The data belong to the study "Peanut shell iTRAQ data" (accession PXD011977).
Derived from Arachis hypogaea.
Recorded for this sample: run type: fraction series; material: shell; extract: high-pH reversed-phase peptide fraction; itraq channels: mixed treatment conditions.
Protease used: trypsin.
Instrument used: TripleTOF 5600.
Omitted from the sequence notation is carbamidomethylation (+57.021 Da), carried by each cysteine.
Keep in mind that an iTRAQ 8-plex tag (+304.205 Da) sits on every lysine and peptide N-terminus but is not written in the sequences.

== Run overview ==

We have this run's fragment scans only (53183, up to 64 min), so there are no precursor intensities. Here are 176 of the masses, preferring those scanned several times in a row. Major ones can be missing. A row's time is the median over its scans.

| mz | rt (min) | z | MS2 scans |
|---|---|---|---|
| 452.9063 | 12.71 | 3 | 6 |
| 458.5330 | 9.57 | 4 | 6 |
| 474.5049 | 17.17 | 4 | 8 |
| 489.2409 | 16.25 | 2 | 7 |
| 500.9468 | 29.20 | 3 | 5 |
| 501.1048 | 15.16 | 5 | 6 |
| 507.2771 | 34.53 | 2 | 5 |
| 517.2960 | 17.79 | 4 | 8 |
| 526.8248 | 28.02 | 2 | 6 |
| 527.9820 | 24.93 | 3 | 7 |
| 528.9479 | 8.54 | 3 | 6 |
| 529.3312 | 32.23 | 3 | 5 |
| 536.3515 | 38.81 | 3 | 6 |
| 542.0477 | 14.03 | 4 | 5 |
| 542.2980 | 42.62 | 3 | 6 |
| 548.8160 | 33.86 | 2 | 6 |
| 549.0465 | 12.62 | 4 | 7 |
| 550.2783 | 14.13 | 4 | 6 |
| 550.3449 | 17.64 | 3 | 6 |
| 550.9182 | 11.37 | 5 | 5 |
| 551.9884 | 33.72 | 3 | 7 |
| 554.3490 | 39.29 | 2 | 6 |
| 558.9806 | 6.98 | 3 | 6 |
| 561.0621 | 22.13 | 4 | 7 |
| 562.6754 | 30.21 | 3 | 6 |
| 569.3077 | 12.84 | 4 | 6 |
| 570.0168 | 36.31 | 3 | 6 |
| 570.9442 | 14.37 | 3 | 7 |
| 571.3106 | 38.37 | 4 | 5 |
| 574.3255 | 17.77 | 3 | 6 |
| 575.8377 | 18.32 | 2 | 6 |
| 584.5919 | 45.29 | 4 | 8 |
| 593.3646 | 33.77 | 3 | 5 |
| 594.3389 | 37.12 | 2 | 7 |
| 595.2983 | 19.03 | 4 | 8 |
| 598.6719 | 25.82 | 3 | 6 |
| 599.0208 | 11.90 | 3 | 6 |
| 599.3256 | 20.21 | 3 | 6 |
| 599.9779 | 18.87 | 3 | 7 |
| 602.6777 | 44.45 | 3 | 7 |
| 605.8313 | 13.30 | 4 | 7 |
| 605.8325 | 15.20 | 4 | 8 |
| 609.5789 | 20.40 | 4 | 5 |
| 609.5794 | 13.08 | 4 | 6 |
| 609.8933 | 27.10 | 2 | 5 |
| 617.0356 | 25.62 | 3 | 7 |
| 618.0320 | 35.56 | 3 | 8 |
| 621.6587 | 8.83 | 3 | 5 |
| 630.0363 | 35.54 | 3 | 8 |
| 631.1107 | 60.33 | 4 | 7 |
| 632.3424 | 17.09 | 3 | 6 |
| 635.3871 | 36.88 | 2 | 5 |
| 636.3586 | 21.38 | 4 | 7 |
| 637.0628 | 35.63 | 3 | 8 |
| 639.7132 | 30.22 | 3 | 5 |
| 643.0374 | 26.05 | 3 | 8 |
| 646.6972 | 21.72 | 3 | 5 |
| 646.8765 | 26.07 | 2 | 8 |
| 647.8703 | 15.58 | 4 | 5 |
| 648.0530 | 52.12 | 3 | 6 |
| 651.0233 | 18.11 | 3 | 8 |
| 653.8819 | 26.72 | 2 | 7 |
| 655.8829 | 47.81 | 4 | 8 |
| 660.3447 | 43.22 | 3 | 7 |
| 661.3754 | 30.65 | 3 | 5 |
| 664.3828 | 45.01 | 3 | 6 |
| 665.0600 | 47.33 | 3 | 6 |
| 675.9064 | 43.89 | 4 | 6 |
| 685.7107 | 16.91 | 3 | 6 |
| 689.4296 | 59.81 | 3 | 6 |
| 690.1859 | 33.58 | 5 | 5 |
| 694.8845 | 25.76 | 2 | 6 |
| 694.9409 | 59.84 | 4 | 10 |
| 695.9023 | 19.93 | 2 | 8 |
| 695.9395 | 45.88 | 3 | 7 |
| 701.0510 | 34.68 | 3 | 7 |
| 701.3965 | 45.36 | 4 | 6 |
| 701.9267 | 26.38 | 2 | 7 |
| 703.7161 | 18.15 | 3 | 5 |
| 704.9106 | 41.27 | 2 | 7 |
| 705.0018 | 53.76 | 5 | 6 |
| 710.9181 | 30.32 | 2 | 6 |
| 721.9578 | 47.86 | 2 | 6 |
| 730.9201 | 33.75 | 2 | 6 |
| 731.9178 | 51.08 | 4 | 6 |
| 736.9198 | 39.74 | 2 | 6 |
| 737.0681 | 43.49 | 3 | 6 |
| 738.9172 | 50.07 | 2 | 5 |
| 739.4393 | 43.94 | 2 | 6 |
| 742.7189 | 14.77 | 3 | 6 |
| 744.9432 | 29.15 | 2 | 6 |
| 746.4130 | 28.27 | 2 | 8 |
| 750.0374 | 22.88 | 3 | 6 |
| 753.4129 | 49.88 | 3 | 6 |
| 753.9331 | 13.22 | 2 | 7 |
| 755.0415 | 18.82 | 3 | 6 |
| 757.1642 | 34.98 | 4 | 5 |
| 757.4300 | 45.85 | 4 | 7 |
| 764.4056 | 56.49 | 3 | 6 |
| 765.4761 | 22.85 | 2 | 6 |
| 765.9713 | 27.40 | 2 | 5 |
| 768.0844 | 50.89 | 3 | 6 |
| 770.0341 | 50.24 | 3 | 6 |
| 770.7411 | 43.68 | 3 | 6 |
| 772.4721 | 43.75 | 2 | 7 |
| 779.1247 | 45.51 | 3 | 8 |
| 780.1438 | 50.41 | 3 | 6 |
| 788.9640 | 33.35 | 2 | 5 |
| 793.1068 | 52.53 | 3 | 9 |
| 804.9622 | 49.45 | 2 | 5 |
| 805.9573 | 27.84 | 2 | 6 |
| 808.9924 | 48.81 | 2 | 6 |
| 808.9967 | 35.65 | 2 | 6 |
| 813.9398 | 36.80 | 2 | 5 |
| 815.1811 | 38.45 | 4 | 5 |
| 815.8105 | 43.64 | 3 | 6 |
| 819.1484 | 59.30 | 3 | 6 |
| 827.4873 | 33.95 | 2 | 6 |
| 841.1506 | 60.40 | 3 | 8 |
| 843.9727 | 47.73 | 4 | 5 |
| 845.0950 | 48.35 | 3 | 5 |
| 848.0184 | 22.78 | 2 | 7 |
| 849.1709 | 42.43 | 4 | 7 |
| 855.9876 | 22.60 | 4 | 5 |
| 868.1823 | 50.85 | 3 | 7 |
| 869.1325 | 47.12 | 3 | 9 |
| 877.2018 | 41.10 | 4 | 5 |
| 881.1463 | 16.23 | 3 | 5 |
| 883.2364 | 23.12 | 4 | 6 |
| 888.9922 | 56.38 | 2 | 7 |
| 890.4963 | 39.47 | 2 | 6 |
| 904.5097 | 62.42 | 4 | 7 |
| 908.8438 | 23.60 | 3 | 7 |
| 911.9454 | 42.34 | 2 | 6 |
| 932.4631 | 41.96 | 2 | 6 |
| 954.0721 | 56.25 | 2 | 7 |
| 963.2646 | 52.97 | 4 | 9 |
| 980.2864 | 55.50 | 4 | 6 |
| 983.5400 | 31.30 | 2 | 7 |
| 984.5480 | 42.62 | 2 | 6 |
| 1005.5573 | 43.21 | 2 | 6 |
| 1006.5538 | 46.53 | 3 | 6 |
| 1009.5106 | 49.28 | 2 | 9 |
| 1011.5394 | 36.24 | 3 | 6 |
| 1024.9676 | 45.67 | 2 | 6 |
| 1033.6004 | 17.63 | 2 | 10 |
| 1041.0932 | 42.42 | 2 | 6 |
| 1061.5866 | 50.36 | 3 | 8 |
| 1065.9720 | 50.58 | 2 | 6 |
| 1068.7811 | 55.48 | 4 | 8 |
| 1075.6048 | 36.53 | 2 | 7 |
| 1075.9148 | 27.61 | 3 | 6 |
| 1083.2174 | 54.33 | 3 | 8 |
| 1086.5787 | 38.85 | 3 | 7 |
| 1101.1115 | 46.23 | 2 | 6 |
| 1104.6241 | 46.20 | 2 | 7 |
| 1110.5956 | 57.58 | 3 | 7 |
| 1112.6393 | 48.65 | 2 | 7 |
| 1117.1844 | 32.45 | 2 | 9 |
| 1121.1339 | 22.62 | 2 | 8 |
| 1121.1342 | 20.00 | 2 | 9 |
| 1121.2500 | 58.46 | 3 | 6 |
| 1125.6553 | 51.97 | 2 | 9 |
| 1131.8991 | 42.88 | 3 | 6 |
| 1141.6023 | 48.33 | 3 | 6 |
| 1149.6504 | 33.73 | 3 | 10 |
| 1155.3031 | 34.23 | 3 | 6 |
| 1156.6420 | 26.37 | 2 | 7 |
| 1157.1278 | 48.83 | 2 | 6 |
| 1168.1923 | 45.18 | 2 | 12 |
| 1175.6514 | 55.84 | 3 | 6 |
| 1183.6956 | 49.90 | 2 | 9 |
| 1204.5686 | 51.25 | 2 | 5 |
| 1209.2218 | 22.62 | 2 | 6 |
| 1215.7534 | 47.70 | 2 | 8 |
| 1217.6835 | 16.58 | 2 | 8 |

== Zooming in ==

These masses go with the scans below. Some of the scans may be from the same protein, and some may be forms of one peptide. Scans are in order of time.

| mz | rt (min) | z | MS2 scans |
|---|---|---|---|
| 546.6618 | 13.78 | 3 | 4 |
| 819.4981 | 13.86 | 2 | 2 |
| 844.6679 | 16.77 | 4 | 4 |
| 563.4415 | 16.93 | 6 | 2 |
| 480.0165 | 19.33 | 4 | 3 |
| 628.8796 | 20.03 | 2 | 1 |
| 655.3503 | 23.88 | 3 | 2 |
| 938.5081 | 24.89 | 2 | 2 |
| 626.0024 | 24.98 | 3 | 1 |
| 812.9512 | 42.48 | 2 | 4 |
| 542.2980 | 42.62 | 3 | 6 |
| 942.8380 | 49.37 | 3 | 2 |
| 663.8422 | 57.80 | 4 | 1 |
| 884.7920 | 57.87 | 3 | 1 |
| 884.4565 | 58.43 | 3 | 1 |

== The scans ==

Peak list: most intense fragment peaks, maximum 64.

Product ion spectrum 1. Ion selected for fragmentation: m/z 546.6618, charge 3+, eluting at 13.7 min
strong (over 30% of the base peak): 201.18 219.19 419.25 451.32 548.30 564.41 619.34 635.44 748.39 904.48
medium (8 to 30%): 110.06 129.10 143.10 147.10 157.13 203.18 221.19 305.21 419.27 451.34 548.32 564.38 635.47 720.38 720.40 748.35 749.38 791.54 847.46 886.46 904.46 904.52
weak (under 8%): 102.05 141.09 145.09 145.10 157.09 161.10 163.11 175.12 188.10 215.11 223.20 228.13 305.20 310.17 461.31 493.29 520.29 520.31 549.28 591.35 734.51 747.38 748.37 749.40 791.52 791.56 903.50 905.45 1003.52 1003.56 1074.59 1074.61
Identified fragments: y1 = 451.32, y2 = 564.41, y3 = 635.44, y4 = 734.51, y5 = 791.52, b1 = 419.25, b2 = 548.30, b3 = 619.34, b4 = 748.37, b5 = 847.46, b6 = 904.46, b7 = 1003.52, b8 = 1074.59, b6-H2O = 886.46, a2 = 520.31, a3 = 591.35, a4 = 720.38, cleaved tag = 305.21
Best match: NEAEVGVALK (confident)
From: NADP-dependent oxidoreductase domain-containing protein (Ahy_B03g068028, A0A445A8S3)

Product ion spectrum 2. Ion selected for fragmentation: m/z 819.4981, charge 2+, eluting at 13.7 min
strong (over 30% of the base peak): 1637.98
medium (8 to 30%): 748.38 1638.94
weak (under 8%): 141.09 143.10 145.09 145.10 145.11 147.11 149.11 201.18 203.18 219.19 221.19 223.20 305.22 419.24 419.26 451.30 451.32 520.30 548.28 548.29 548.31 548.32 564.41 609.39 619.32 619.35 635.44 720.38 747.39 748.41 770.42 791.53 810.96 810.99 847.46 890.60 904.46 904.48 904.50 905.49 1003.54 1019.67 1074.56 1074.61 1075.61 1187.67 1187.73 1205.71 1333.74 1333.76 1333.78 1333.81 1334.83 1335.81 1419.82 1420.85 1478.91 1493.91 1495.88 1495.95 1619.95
Same neutral mass as scan 1, at another charge and at about the same time. The peaks in common include that scan's b2, b4, b6, b7, y1, y2, y3 and y5.
Identified fragments: y1 = 451.32, y2 = 564.41, y3 = 635.44, y5 = 791.53, y6 = 890.60, b1 = 419.26, b2 = 548.29, b4 = 748.38, b6 = 904.46, b7 = 1003.54, b8 = 1074.56, b9 = 1187.67, a2 = 520.30, precursor-NH3^2 = 810.99, precursor = 1637.98, cleaved tag = 305.22
Best match: NEAEVGVALK (confident)
From: NADP-dependent oxidoreductase domain-containing protein (Ahy_B03g068028, A0A445A8S3)

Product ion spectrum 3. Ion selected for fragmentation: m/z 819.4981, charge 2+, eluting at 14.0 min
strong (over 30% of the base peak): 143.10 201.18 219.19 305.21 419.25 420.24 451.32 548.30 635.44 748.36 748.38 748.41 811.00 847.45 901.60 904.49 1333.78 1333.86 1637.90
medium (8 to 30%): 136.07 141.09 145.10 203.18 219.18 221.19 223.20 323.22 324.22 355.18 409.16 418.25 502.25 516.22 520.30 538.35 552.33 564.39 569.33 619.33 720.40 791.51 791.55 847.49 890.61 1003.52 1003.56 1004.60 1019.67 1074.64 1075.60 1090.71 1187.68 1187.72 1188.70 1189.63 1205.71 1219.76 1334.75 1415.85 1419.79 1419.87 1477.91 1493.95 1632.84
Same precursor as scan 2 and at about the same time. Shared peaks include scan 2's b4, b7, b9, y1, y2, y3, y5 and y6.
Identified fragments: y1 = 451.32, y2 = 564.39, y3 = 635.44, y5 = 791.55, y6 = 890.61, y8 = 1090.71, b1 = 419.25, b2 = 548.30, b3 = 619.33, b4 = 748.38, b5 = 847.45, b6 = 904.49, b7 = 1003.52, b9 = 1187.68, a2 = 520.30
Best match: NEAEVGVALK (confident)
From: NADP-dependent oxidoreductase domain-containing protein (Ahy_B03g068028, A0A445A8S3)

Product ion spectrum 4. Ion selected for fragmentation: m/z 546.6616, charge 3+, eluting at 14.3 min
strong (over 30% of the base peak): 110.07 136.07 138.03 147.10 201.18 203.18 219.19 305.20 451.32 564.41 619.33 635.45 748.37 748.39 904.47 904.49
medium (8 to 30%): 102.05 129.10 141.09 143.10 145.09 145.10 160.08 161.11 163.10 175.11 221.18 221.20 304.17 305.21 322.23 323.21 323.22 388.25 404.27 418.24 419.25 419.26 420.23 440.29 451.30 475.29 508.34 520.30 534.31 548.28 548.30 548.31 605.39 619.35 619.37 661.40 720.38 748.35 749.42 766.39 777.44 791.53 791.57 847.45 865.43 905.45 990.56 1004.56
Same precursor as scan 1. Recurring here: that scan's b3, b4, b5, b6, y1, y2, y3 and y5.
Identified fragments: y1 = 451.32, y2 = 564.41, y3 = 635.45, y5 = 791.53, b1 = 419.25, b2 = 548.30, b3 = 619.33, b4 = 748.37, b5 = 847.45, b6 = 904.47, a2 = 520.30
Best match: NEAEVGVALK (confident)
From: NADP-dependent oxidoreductase domain-containing protein (Ahy_B03g068028, A0A445A8S3)

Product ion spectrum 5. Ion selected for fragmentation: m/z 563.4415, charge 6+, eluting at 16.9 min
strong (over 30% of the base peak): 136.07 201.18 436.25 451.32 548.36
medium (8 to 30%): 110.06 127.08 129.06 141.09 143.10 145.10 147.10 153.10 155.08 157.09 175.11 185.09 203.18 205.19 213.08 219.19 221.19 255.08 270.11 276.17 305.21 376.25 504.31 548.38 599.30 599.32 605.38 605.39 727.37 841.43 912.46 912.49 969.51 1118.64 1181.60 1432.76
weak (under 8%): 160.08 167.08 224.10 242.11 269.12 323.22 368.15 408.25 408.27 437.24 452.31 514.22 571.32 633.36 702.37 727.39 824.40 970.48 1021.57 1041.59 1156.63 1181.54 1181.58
Identified fragments: y1 = 451.32, y2 = 548.36, y3 = 605.39, y9 = 1021.57, b1 = 436.25, b2 = 599.32, b3 = 727.37, b5 = 841.43, b6 = 912.46, b9 = 1181.54, b5-NH3 = 824.40, a1 = 408.27, a2 = 571.32, internal PSG = 242.11, internal GPD = 270.11
Best match: MYQGGAGPDVGGAGAAEDDYAPSGGSGAGPK (probable)
From: Heat shock cognate 70 kDa protein (Ahy_B06g081994, A0A444YMG7)

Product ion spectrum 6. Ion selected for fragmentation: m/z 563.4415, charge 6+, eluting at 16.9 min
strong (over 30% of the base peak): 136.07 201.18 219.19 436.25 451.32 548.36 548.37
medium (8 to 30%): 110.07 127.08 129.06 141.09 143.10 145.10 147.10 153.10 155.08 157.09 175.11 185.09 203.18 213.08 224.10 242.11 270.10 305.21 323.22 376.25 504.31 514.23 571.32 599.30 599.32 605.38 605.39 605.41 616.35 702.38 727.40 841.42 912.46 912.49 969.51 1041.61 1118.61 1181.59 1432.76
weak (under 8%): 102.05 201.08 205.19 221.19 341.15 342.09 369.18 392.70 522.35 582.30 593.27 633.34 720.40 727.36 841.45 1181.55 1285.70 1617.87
Same precursor as scan 5 and at about the same time. Recurring here: scan 5's b1, b2, b5, b6, b9, y1, y2 and y3.
Identified fragments: y1 = 451.32, y2 = 548.37, y3 = 605.39, y10 = 1118.61, b1 = 436.25, b2 = 599.32, b5 = 841.42, b6 = 912.46, b9 = 1181.55, a2 = 571.32, internal AGPD = 341.15, internal GPDV = 369.18
Best match: MYQGGAGPDVGGAGAAEDDYAPSGGSGAGPK (probable)
From: Heat shock cognate 70 kDa protein (Ahy_B06g081994, A0A444YMG7)

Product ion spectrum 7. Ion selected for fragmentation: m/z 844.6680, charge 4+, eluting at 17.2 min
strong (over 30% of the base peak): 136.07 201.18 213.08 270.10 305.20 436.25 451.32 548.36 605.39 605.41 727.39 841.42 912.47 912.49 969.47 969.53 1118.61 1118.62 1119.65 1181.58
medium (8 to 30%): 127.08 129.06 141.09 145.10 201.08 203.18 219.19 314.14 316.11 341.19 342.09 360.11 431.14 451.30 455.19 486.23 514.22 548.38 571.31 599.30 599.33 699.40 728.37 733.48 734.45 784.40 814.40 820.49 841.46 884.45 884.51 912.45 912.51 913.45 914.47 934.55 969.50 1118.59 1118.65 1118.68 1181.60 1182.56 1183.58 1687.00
Same neutral mass as scan 5, at another charge and at about the same time. Recurring here: that scan's b1, b5, b6, y1 and y3.
Identified fragments: y1 = 451.32, y3 = 605.39, y6 = 820.49, y10 = 1118.61, b1 = 436.25, b3 = 727.39, b4 = 784.40, b5 = 841.42, b6 = 912.45, b7 = 969.47, b9 = 1181.58, a2 = 571.31, internal EDD = 360.11, internal AEDD = 431.14
Best match: MYQGGAGPDVGGAGAAEDDYAPSGGSGAGPK (probable)
From: Heat shock cognate 70 kDa protein (Ahy_B06g081994, A0A444YMG7)

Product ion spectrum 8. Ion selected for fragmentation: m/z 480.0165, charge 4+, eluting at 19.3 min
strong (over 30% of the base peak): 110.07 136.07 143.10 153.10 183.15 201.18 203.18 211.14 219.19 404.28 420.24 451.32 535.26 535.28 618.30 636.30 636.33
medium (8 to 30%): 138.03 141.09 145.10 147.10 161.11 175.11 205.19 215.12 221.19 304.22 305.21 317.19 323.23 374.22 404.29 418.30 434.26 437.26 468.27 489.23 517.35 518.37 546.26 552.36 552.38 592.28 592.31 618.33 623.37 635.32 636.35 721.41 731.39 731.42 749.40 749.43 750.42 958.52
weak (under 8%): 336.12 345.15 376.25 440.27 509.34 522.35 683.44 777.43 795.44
Identified fragments: y1 = 451.32, y2 = 552.36, y5 = 795.44, y6 = 958.52, b1 = 420.24, b2 = 535.26, b3 = 636.30, b4 = 749.40, y5-H2O = 777.43, b3-H2O = 618.30, b4-H2O = 731.39, internal YDG = 336.12, cleaved tag = 305.21
Best match: DDTLPLYDGATK (confident)
From: Protein SIEVE ELEMENT OCCLUSION B (Ahy_A06g029900, A0A445CUI0)

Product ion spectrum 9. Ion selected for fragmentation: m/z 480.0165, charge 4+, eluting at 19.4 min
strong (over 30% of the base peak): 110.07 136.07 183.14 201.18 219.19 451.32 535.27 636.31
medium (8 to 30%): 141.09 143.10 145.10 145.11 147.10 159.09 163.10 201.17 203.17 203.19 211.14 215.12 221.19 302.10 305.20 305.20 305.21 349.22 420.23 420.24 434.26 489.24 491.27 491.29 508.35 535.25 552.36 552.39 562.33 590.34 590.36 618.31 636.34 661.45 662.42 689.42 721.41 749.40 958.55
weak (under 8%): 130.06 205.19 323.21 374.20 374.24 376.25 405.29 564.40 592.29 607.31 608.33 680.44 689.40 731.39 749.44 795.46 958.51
The same precursor as scan 8 and at about the same time. Recurring here: that scan's b1, b2, b3, b4, y1, y2 and y6.
Identified fragments: y1 = 451.32, y2 = 552.36, y4 = 680.44, y5 = 795.46, y6 = 958.51, b1 = 420.24, b2 = 535.27, b3 = 636.31, b4 = 749.40, y4-H2O = 662.42, b3-H2O = 618.31, b4-H2O = 731.39, a3 = 608.33
Best match: DDTLPLYDGATK (confident)
From: Protein SIEVE ELEMENT OCCLUSION B (Ahy_A06g029900, A0A445CUI0)

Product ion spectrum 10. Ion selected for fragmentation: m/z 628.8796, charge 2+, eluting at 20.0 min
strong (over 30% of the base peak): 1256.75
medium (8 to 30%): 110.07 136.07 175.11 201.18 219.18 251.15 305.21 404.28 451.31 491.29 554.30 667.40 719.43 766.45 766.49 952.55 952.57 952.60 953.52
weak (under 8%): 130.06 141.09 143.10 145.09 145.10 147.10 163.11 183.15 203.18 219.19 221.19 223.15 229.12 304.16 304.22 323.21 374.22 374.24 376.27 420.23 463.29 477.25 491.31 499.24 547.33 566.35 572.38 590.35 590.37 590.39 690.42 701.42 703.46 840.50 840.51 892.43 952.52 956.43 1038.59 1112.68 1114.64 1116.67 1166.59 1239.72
Identified fragments: y2 = 304.16, y4 = 554.30, y5 = 667.40, y6 = 766.45, b1 = 491.29, b2 = 590.37, b3 = 703.46, b4 = 840.51, a1 = 463.29, precursor = 1256.75
Best match: WVIHIER (probable)
From: Putative L24 ribosomal protein (Ahy_Scaffold1g107000, B4UWB3)

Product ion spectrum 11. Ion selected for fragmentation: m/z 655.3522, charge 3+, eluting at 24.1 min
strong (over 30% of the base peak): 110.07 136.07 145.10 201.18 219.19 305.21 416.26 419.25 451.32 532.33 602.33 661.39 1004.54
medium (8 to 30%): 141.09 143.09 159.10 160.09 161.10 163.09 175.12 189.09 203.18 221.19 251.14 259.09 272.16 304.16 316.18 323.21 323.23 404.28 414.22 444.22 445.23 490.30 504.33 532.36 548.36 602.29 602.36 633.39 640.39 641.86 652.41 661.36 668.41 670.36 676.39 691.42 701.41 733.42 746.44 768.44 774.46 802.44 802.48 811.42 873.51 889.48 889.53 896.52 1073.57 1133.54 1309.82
Identified fragments: nothing assigned
Best match: unassigned

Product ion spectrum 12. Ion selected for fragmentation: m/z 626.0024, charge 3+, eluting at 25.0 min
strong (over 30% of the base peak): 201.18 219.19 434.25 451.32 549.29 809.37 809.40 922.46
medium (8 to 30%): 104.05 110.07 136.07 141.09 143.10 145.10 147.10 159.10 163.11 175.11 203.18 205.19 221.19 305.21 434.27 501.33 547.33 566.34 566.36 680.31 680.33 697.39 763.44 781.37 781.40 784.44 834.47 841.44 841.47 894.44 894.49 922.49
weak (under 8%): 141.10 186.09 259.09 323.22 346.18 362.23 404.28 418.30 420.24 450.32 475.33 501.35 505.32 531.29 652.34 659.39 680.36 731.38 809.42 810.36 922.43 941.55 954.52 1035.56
Identified fragments: y1 = 451.32, y2 = 566.34, y3 = 697.39, y5 = 841.44, y6 = 954.52, b1 = 434.25, b2 = 549.29, b3 = 680.33, b4 = 809.37, b5 = 922.46, y3-NH3 = 680.36, a4 = 781.37
Best match: EDMELIGSMDK (confident)
From: NADP-dependent oxidoreductase domain-containing protein (Ahy_B03g068028, A0A445A8S3)

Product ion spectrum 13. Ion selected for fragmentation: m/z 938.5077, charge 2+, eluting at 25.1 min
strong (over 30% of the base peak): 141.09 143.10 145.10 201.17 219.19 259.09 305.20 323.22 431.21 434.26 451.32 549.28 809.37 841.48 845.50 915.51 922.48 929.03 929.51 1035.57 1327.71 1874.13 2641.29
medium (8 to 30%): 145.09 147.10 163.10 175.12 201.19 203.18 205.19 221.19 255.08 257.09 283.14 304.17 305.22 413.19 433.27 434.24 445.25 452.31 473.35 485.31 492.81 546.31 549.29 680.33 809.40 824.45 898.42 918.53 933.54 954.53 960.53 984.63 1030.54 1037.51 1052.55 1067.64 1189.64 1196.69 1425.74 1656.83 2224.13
Same neutral mass as scan 12, at another charge and at about the same time. The peaks in common include that scan's b1, b2, b3, b4, y1 and y6.
Identified fragments: y1 = 451.32, y6 = 954.53, y9 = 1327.71, b1 = 434.26, b2 = 549.28, b3 = 680.33, b4 = 809.37
Best match: EDMELIGSMDK (probable)
From: NADP-dependent oxidoreductase domain-containing protein (Ahy_B03g068028, A0A445A8S3)

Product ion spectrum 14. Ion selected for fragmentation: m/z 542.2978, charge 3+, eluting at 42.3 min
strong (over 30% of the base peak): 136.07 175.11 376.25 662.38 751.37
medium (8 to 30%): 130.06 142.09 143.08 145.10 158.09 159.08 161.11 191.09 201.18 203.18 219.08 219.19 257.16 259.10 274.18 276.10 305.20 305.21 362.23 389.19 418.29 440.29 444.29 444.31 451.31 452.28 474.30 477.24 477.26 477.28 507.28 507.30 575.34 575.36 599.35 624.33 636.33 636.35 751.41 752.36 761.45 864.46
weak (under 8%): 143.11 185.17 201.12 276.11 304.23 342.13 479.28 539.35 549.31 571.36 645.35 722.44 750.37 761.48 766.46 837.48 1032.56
Identified fragments: y2 = 274.18, y4 = 444.29, y5 = 575.34, y6 = 662.38, b1 = 376.25, b2 = 507.30, b3 = 636.33, b4 = 751.37, y2-NH3 = 257.16
Best match: AMEDLVSMGLVR (confident)
From: NADP-dependent oxidoreductase domain-containing protein (Ahy_B03g068028, A0A445A8S3)

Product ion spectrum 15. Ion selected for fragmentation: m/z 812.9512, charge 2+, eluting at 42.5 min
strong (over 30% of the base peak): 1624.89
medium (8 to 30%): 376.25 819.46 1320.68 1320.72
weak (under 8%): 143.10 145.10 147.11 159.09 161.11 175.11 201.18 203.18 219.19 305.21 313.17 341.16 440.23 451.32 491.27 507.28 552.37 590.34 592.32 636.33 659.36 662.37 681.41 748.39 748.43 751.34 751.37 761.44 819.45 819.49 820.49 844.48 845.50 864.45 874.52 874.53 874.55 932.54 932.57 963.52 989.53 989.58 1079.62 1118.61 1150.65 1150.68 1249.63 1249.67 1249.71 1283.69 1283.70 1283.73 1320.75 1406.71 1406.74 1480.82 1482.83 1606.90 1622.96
Same neutral mass as scan 14, in a different charge state and at about the same time. Shared peaks include scan 14's b1, b3, b4 and y6.
Identified fragments: y6 = 662.37, y7 = 761.44, y8 = 874.52, y9 = 989.53, y10 = 1118.61, y11 = 1249.63, b1 = 376.25, b2 = 507.28, b3 = 636.33, b4 = 751.37, b5 = 864.45, b6 = 963.52, cleaved tag = 305.21
Best match: AMEDLVSMGLVR (probable)
From: NADP-dependent oxidoreductase domain-containing protein (Ahy_B03g068028, A0A445A8S3)

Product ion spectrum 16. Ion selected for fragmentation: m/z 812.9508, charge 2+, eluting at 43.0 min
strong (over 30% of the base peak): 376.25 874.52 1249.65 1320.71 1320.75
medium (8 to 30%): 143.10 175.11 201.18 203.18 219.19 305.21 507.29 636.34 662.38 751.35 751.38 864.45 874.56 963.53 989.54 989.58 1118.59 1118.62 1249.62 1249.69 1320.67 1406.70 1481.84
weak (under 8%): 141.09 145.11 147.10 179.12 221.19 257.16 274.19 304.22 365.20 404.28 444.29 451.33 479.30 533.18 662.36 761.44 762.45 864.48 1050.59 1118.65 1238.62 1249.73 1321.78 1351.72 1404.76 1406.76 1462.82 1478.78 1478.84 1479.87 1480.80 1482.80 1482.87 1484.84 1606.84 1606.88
The same precursor as scan 15 and at about the same time. Recurring here: scan 15's b5, b6, y6, y7, y8, y9, y10 and y11.
Identified fragments: y2 = 274.19, y4 = 444.29, y6 = 662.36, y7 = 761.44, y8 = 874.52, y9 = 989.54, y10 = 1118.59, y11 = 1249.62, b1 = 376.25, b2 = 507.29, b3 = 636.34, b4 = 751.35, b5 = 864.45, b6 = 963.53, b9 = 1238.62, y2-NH3 = 257.16, a2 = 479.30
Best match: AMEDLVSMGLVR (confident)
From: NADP-dependent oxidoreductase domain-containing protein (Ahy_B03g068028, A0A445A8S3)

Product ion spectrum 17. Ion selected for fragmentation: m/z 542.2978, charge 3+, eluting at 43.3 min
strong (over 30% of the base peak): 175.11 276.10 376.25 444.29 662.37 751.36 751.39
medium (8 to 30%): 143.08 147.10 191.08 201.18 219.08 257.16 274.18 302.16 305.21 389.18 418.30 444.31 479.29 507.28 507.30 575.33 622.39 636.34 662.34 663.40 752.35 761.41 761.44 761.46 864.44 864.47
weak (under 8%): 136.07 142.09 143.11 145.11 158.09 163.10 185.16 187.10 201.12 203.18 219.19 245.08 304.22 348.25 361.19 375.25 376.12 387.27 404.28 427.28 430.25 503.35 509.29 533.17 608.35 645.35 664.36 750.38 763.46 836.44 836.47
The same precursor as scan 14. Shared peaks include that scan's b1, b2, b3, b4, y2, y4, y5 and y6.
Identified fragments: y2 = 274.18, y3 = 387.27, y4 = 444.29, y5 = 575.33, y6 = 662.37, y7 = 761.44, b1 = 376.25, b2 = 507.30, b3 = 636.34, b4 = 751.36, b5 = 864.44, y2-NH3 = 257.16, a1 = 348.25, a2 = 479.29, internal ED = 245.08, internal MGL = 302.16, internal SMGL = 389.18, cleaved tag = 305.21
Best match: AMEDLVSMGLVR (confident)
From: NADP-dependent oxidoreductase domain-containing protein (Ahy_B03g068028, A0A445A8S3)

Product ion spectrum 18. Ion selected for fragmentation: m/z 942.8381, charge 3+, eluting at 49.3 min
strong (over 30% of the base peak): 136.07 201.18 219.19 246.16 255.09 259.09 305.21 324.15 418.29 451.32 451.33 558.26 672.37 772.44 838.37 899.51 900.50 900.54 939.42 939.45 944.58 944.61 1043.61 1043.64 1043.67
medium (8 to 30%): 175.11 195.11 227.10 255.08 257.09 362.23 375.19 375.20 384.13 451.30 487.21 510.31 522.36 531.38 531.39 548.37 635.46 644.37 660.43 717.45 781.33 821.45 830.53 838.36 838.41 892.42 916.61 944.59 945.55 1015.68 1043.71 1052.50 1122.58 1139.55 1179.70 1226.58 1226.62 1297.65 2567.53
Identified fragments: y2 = 246.16, y3 = 375.20, y7 = 781.33, y8 = 838.37, y9 = 939.42, y10 = 1052.50, y11 = 1139.55, y12 = 1226.58, y17^2 = 892.42, b1 = 418.29, b2 = 531.38, b3 = 660.43, b4 = 717.45, b5 = 830.53, b6 = 944.58, b7 = 1043.64, internal PPEYA = 558.26, cleaved tag = 305.21
Best match: LLEGLNVPPEYASSLTGGSFDEAR (confident)
From: Exocyst complex component Sec3 PIP2-binding N-terminal domain-containing protein (Ahy_B06g086057, A0A444YWN3)

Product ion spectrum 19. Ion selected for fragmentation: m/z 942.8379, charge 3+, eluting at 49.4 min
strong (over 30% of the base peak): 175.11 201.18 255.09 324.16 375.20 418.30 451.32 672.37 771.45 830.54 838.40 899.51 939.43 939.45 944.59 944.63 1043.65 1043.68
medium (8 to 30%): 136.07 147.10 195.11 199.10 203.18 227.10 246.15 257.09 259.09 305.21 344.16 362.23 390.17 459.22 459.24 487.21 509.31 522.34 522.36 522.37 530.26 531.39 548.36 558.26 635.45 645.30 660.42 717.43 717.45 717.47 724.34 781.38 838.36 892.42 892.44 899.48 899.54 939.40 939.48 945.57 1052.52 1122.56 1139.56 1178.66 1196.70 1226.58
Same precursor as scan 18 and at about the same time. The peaks in common include that scan's b7, y2, y3, y8, y9, y10, y12 and y17^2.
Identified fragments: y2 = 246.15, y3 = 375.20, y6 = 724.34, y8 = 838.36, y9 = 939.43, y10 = 1052.52, y12 = 1226.58, y17^2 = 892.42, b1 = 418.30, b2 = 531.39, b3 = 660.42, b4 = 717.45, b5 = 830.54, b6 = 944.59, b7 = 1043.65, y22-H2O^2 = 1139.56, internal PPE = 324.16, internal PEY = 390.17, internal PPEYA = 558.26
Best match: LLEGLNVPPEYASSLTGGSFDEAR (confident)
From: Exocyst complex component Sec3 PIP2-binding N-terminal domain-containing protein (Ahy_B06g086057, A0A444YWN3)

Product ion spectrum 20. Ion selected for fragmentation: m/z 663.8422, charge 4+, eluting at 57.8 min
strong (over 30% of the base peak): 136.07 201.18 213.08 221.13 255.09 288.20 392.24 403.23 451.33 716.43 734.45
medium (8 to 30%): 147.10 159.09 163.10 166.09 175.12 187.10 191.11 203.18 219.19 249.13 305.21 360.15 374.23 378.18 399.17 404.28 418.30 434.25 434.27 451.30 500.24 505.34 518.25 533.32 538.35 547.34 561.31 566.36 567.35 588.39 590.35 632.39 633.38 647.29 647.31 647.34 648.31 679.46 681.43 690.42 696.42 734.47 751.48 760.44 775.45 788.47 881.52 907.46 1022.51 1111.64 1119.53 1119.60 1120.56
Identified fragments: y1 = 175.12, y2 = 288.20, y3 = 403.23, y4 = 518.25, y5 = 647.29, y7 = 907.46, y9 = 1119.53, b1 = 392.24, b2 = 505.34, b3 = 633.38, b4 = 734.45, b5 = 881.52, y4-H2O = 500.24, b4-H2O = 716.43, internal PDF = 360.15, cleaved tag = 305.21
Best match: SIQTFFTFAADPDFLEN[Deamidated]DIR (confident)
From: Uncharacterized protein (Ahy_A05g021782, A0A445CYB3)

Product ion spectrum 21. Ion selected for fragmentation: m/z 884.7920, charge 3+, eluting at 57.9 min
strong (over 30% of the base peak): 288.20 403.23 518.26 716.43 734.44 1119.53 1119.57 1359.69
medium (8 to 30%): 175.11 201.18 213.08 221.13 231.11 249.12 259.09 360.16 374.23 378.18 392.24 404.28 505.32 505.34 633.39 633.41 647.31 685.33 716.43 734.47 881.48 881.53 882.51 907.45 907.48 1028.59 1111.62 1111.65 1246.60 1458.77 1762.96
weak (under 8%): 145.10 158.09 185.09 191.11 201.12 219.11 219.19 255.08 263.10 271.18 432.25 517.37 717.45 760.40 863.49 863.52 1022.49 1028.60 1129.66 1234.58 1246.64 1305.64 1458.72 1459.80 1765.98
Same neutral mass as scan 20, in a different charge state and at about the same time. The peaks in common include that scan's b1, b2, b3, b4, y2, y3, y7 and y9.
Identified fragments: y2 = 288.20, y3 = 403.23, y4 = 518.26, y5 = 647.31, y7 = 907.45, y8 = 1022.49, y9 = 1119.53, y10 = 1234.58, b1 = 392.24, b2 = 505.34, b3 = 633.39, b4 = 734.44, b6 = 1028.59, y1-NH3 = 158.09, y2-NH3 = 271.18, b4-H2O = 716.43, b5-H2O = 863.49, b7-H2O = 1111.62, internal FA = 219.11, internal DF = 263.10, internal PDF = 360.16
Best match: SIQTFFTFAADPDFLEN[Deamidated]DIR (confident)
From: Uncharacterized protein (Ahy_A05g021782, A0A445CYB3)

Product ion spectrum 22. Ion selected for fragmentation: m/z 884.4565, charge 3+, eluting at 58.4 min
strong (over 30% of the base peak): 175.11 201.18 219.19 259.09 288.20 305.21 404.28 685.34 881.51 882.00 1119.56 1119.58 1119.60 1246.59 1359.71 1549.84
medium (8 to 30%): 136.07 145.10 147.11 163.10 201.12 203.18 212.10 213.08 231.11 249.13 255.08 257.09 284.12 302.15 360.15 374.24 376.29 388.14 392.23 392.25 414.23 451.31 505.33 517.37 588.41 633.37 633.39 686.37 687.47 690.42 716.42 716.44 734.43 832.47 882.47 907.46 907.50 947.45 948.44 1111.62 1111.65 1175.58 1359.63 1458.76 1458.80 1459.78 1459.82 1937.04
Compared with scan 20, the neutral mass is about 0.99 Da lighter. Shared peaks include that scan's b2, b3, b4, b5 and y2.
Identified fragments: y2 = 288.20, b1 = 392.25, b2 = 505.33, b3 = 633.39, b4 = 734.43, b5 = 881.51, b4-H2O = 716.42, b7-H2O = 1111.62
Best match: SIQTFFTFAADPDFLENDIR (probable)
From: Uncharacterized protein (Ahy_A05g021782, A0A445CYB3)

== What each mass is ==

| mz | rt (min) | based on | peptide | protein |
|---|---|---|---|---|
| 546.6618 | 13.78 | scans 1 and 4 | NEAEVGVALK | NADP-dependent oxidoreductase domain-containing protein (A0A445A8S3) |
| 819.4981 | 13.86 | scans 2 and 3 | NEAEVGVALK | NADP-dependent oxidoreductase domain-containing protein (A0A445A8S3) |
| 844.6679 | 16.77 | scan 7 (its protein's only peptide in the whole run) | MYQGGAGPDVGGAGAAEDDYAPSGGSGAGPK | Heat shock cognate 70 kDa protein (A0A444YMG7) (rests on one peptide) |
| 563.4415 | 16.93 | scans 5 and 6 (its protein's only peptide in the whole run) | MYQGGAGPDVGGAGAAEDDYAPSGGSGAGPK | Heat shock cognate 70 kDa protein (A0A444YMG7) (rests on one peptide) |
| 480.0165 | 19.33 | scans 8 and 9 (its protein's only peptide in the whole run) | DDTLPLYDGATK | Protein SIEVE ELEMENT OCCLUSION B (A0A445CUI0) (rests on one peptide) |
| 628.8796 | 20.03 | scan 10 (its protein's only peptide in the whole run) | WVIHIER | Putative L24 ribosomal protein (B4UWB3) (rests on one peptide) |
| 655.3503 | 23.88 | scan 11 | unknown | - |
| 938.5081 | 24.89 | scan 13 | EDMELIGSMDK | NADP-dependent oxidoreductase domain-containing protein (A0A445A8S3) |
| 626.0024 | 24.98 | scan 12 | EDMELIGSMDK | NADP-dependent oxidoreductase domain-containing protein (A0A445A8S3) |
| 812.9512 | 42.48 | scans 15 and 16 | AMEDLVSMGLVR | NADP-dependent oxidoreductase domain-containing protein (A0A445A8S3) |
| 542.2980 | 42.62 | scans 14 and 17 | AMEDLVSMGLVR | NADP-dependent oxidoreductase domain-containing protein (A0A445A8S3) |
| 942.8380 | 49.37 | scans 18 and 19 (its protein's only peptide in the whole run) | LLEGLNVPPEYASSLTGGSFDEAR | Exocyst complex component Sec3 PIP2-binding N-terminal domain-containing protein (A0A444YWN3) (rests on one peptide) |
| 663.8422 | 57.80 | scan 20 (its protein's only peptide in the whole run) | SIQTFFTFAADPDFLEN[Deamidated]DIR | Uncharacterized protein (A0A445CYB3) (rests on one peptide) |
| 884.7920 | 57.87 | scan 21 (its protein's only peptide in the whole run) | SIQTFFTFAADPDFLEN[Deamidated]DIR | Uncharacterized protein (A0A445CYB3) (rests on one peptide) |
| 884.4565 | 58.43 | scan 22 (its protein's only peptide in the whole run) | SIQTFFTFAADPDFLENDIR | Uncharacterized protein (A0A445CYB3) (rests on one peptide) |

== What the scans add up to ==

- Scans 1, 2, 3, 4, 12, 13, 14, 15, 16 and 17: 3 peptides of NADP-dependent oxidoreductase domain-containing protein (Ahy_B03g068028, A0A445A8S3). These scans cover residues 121-132, 265-274 and 498-508 of its 525 residues.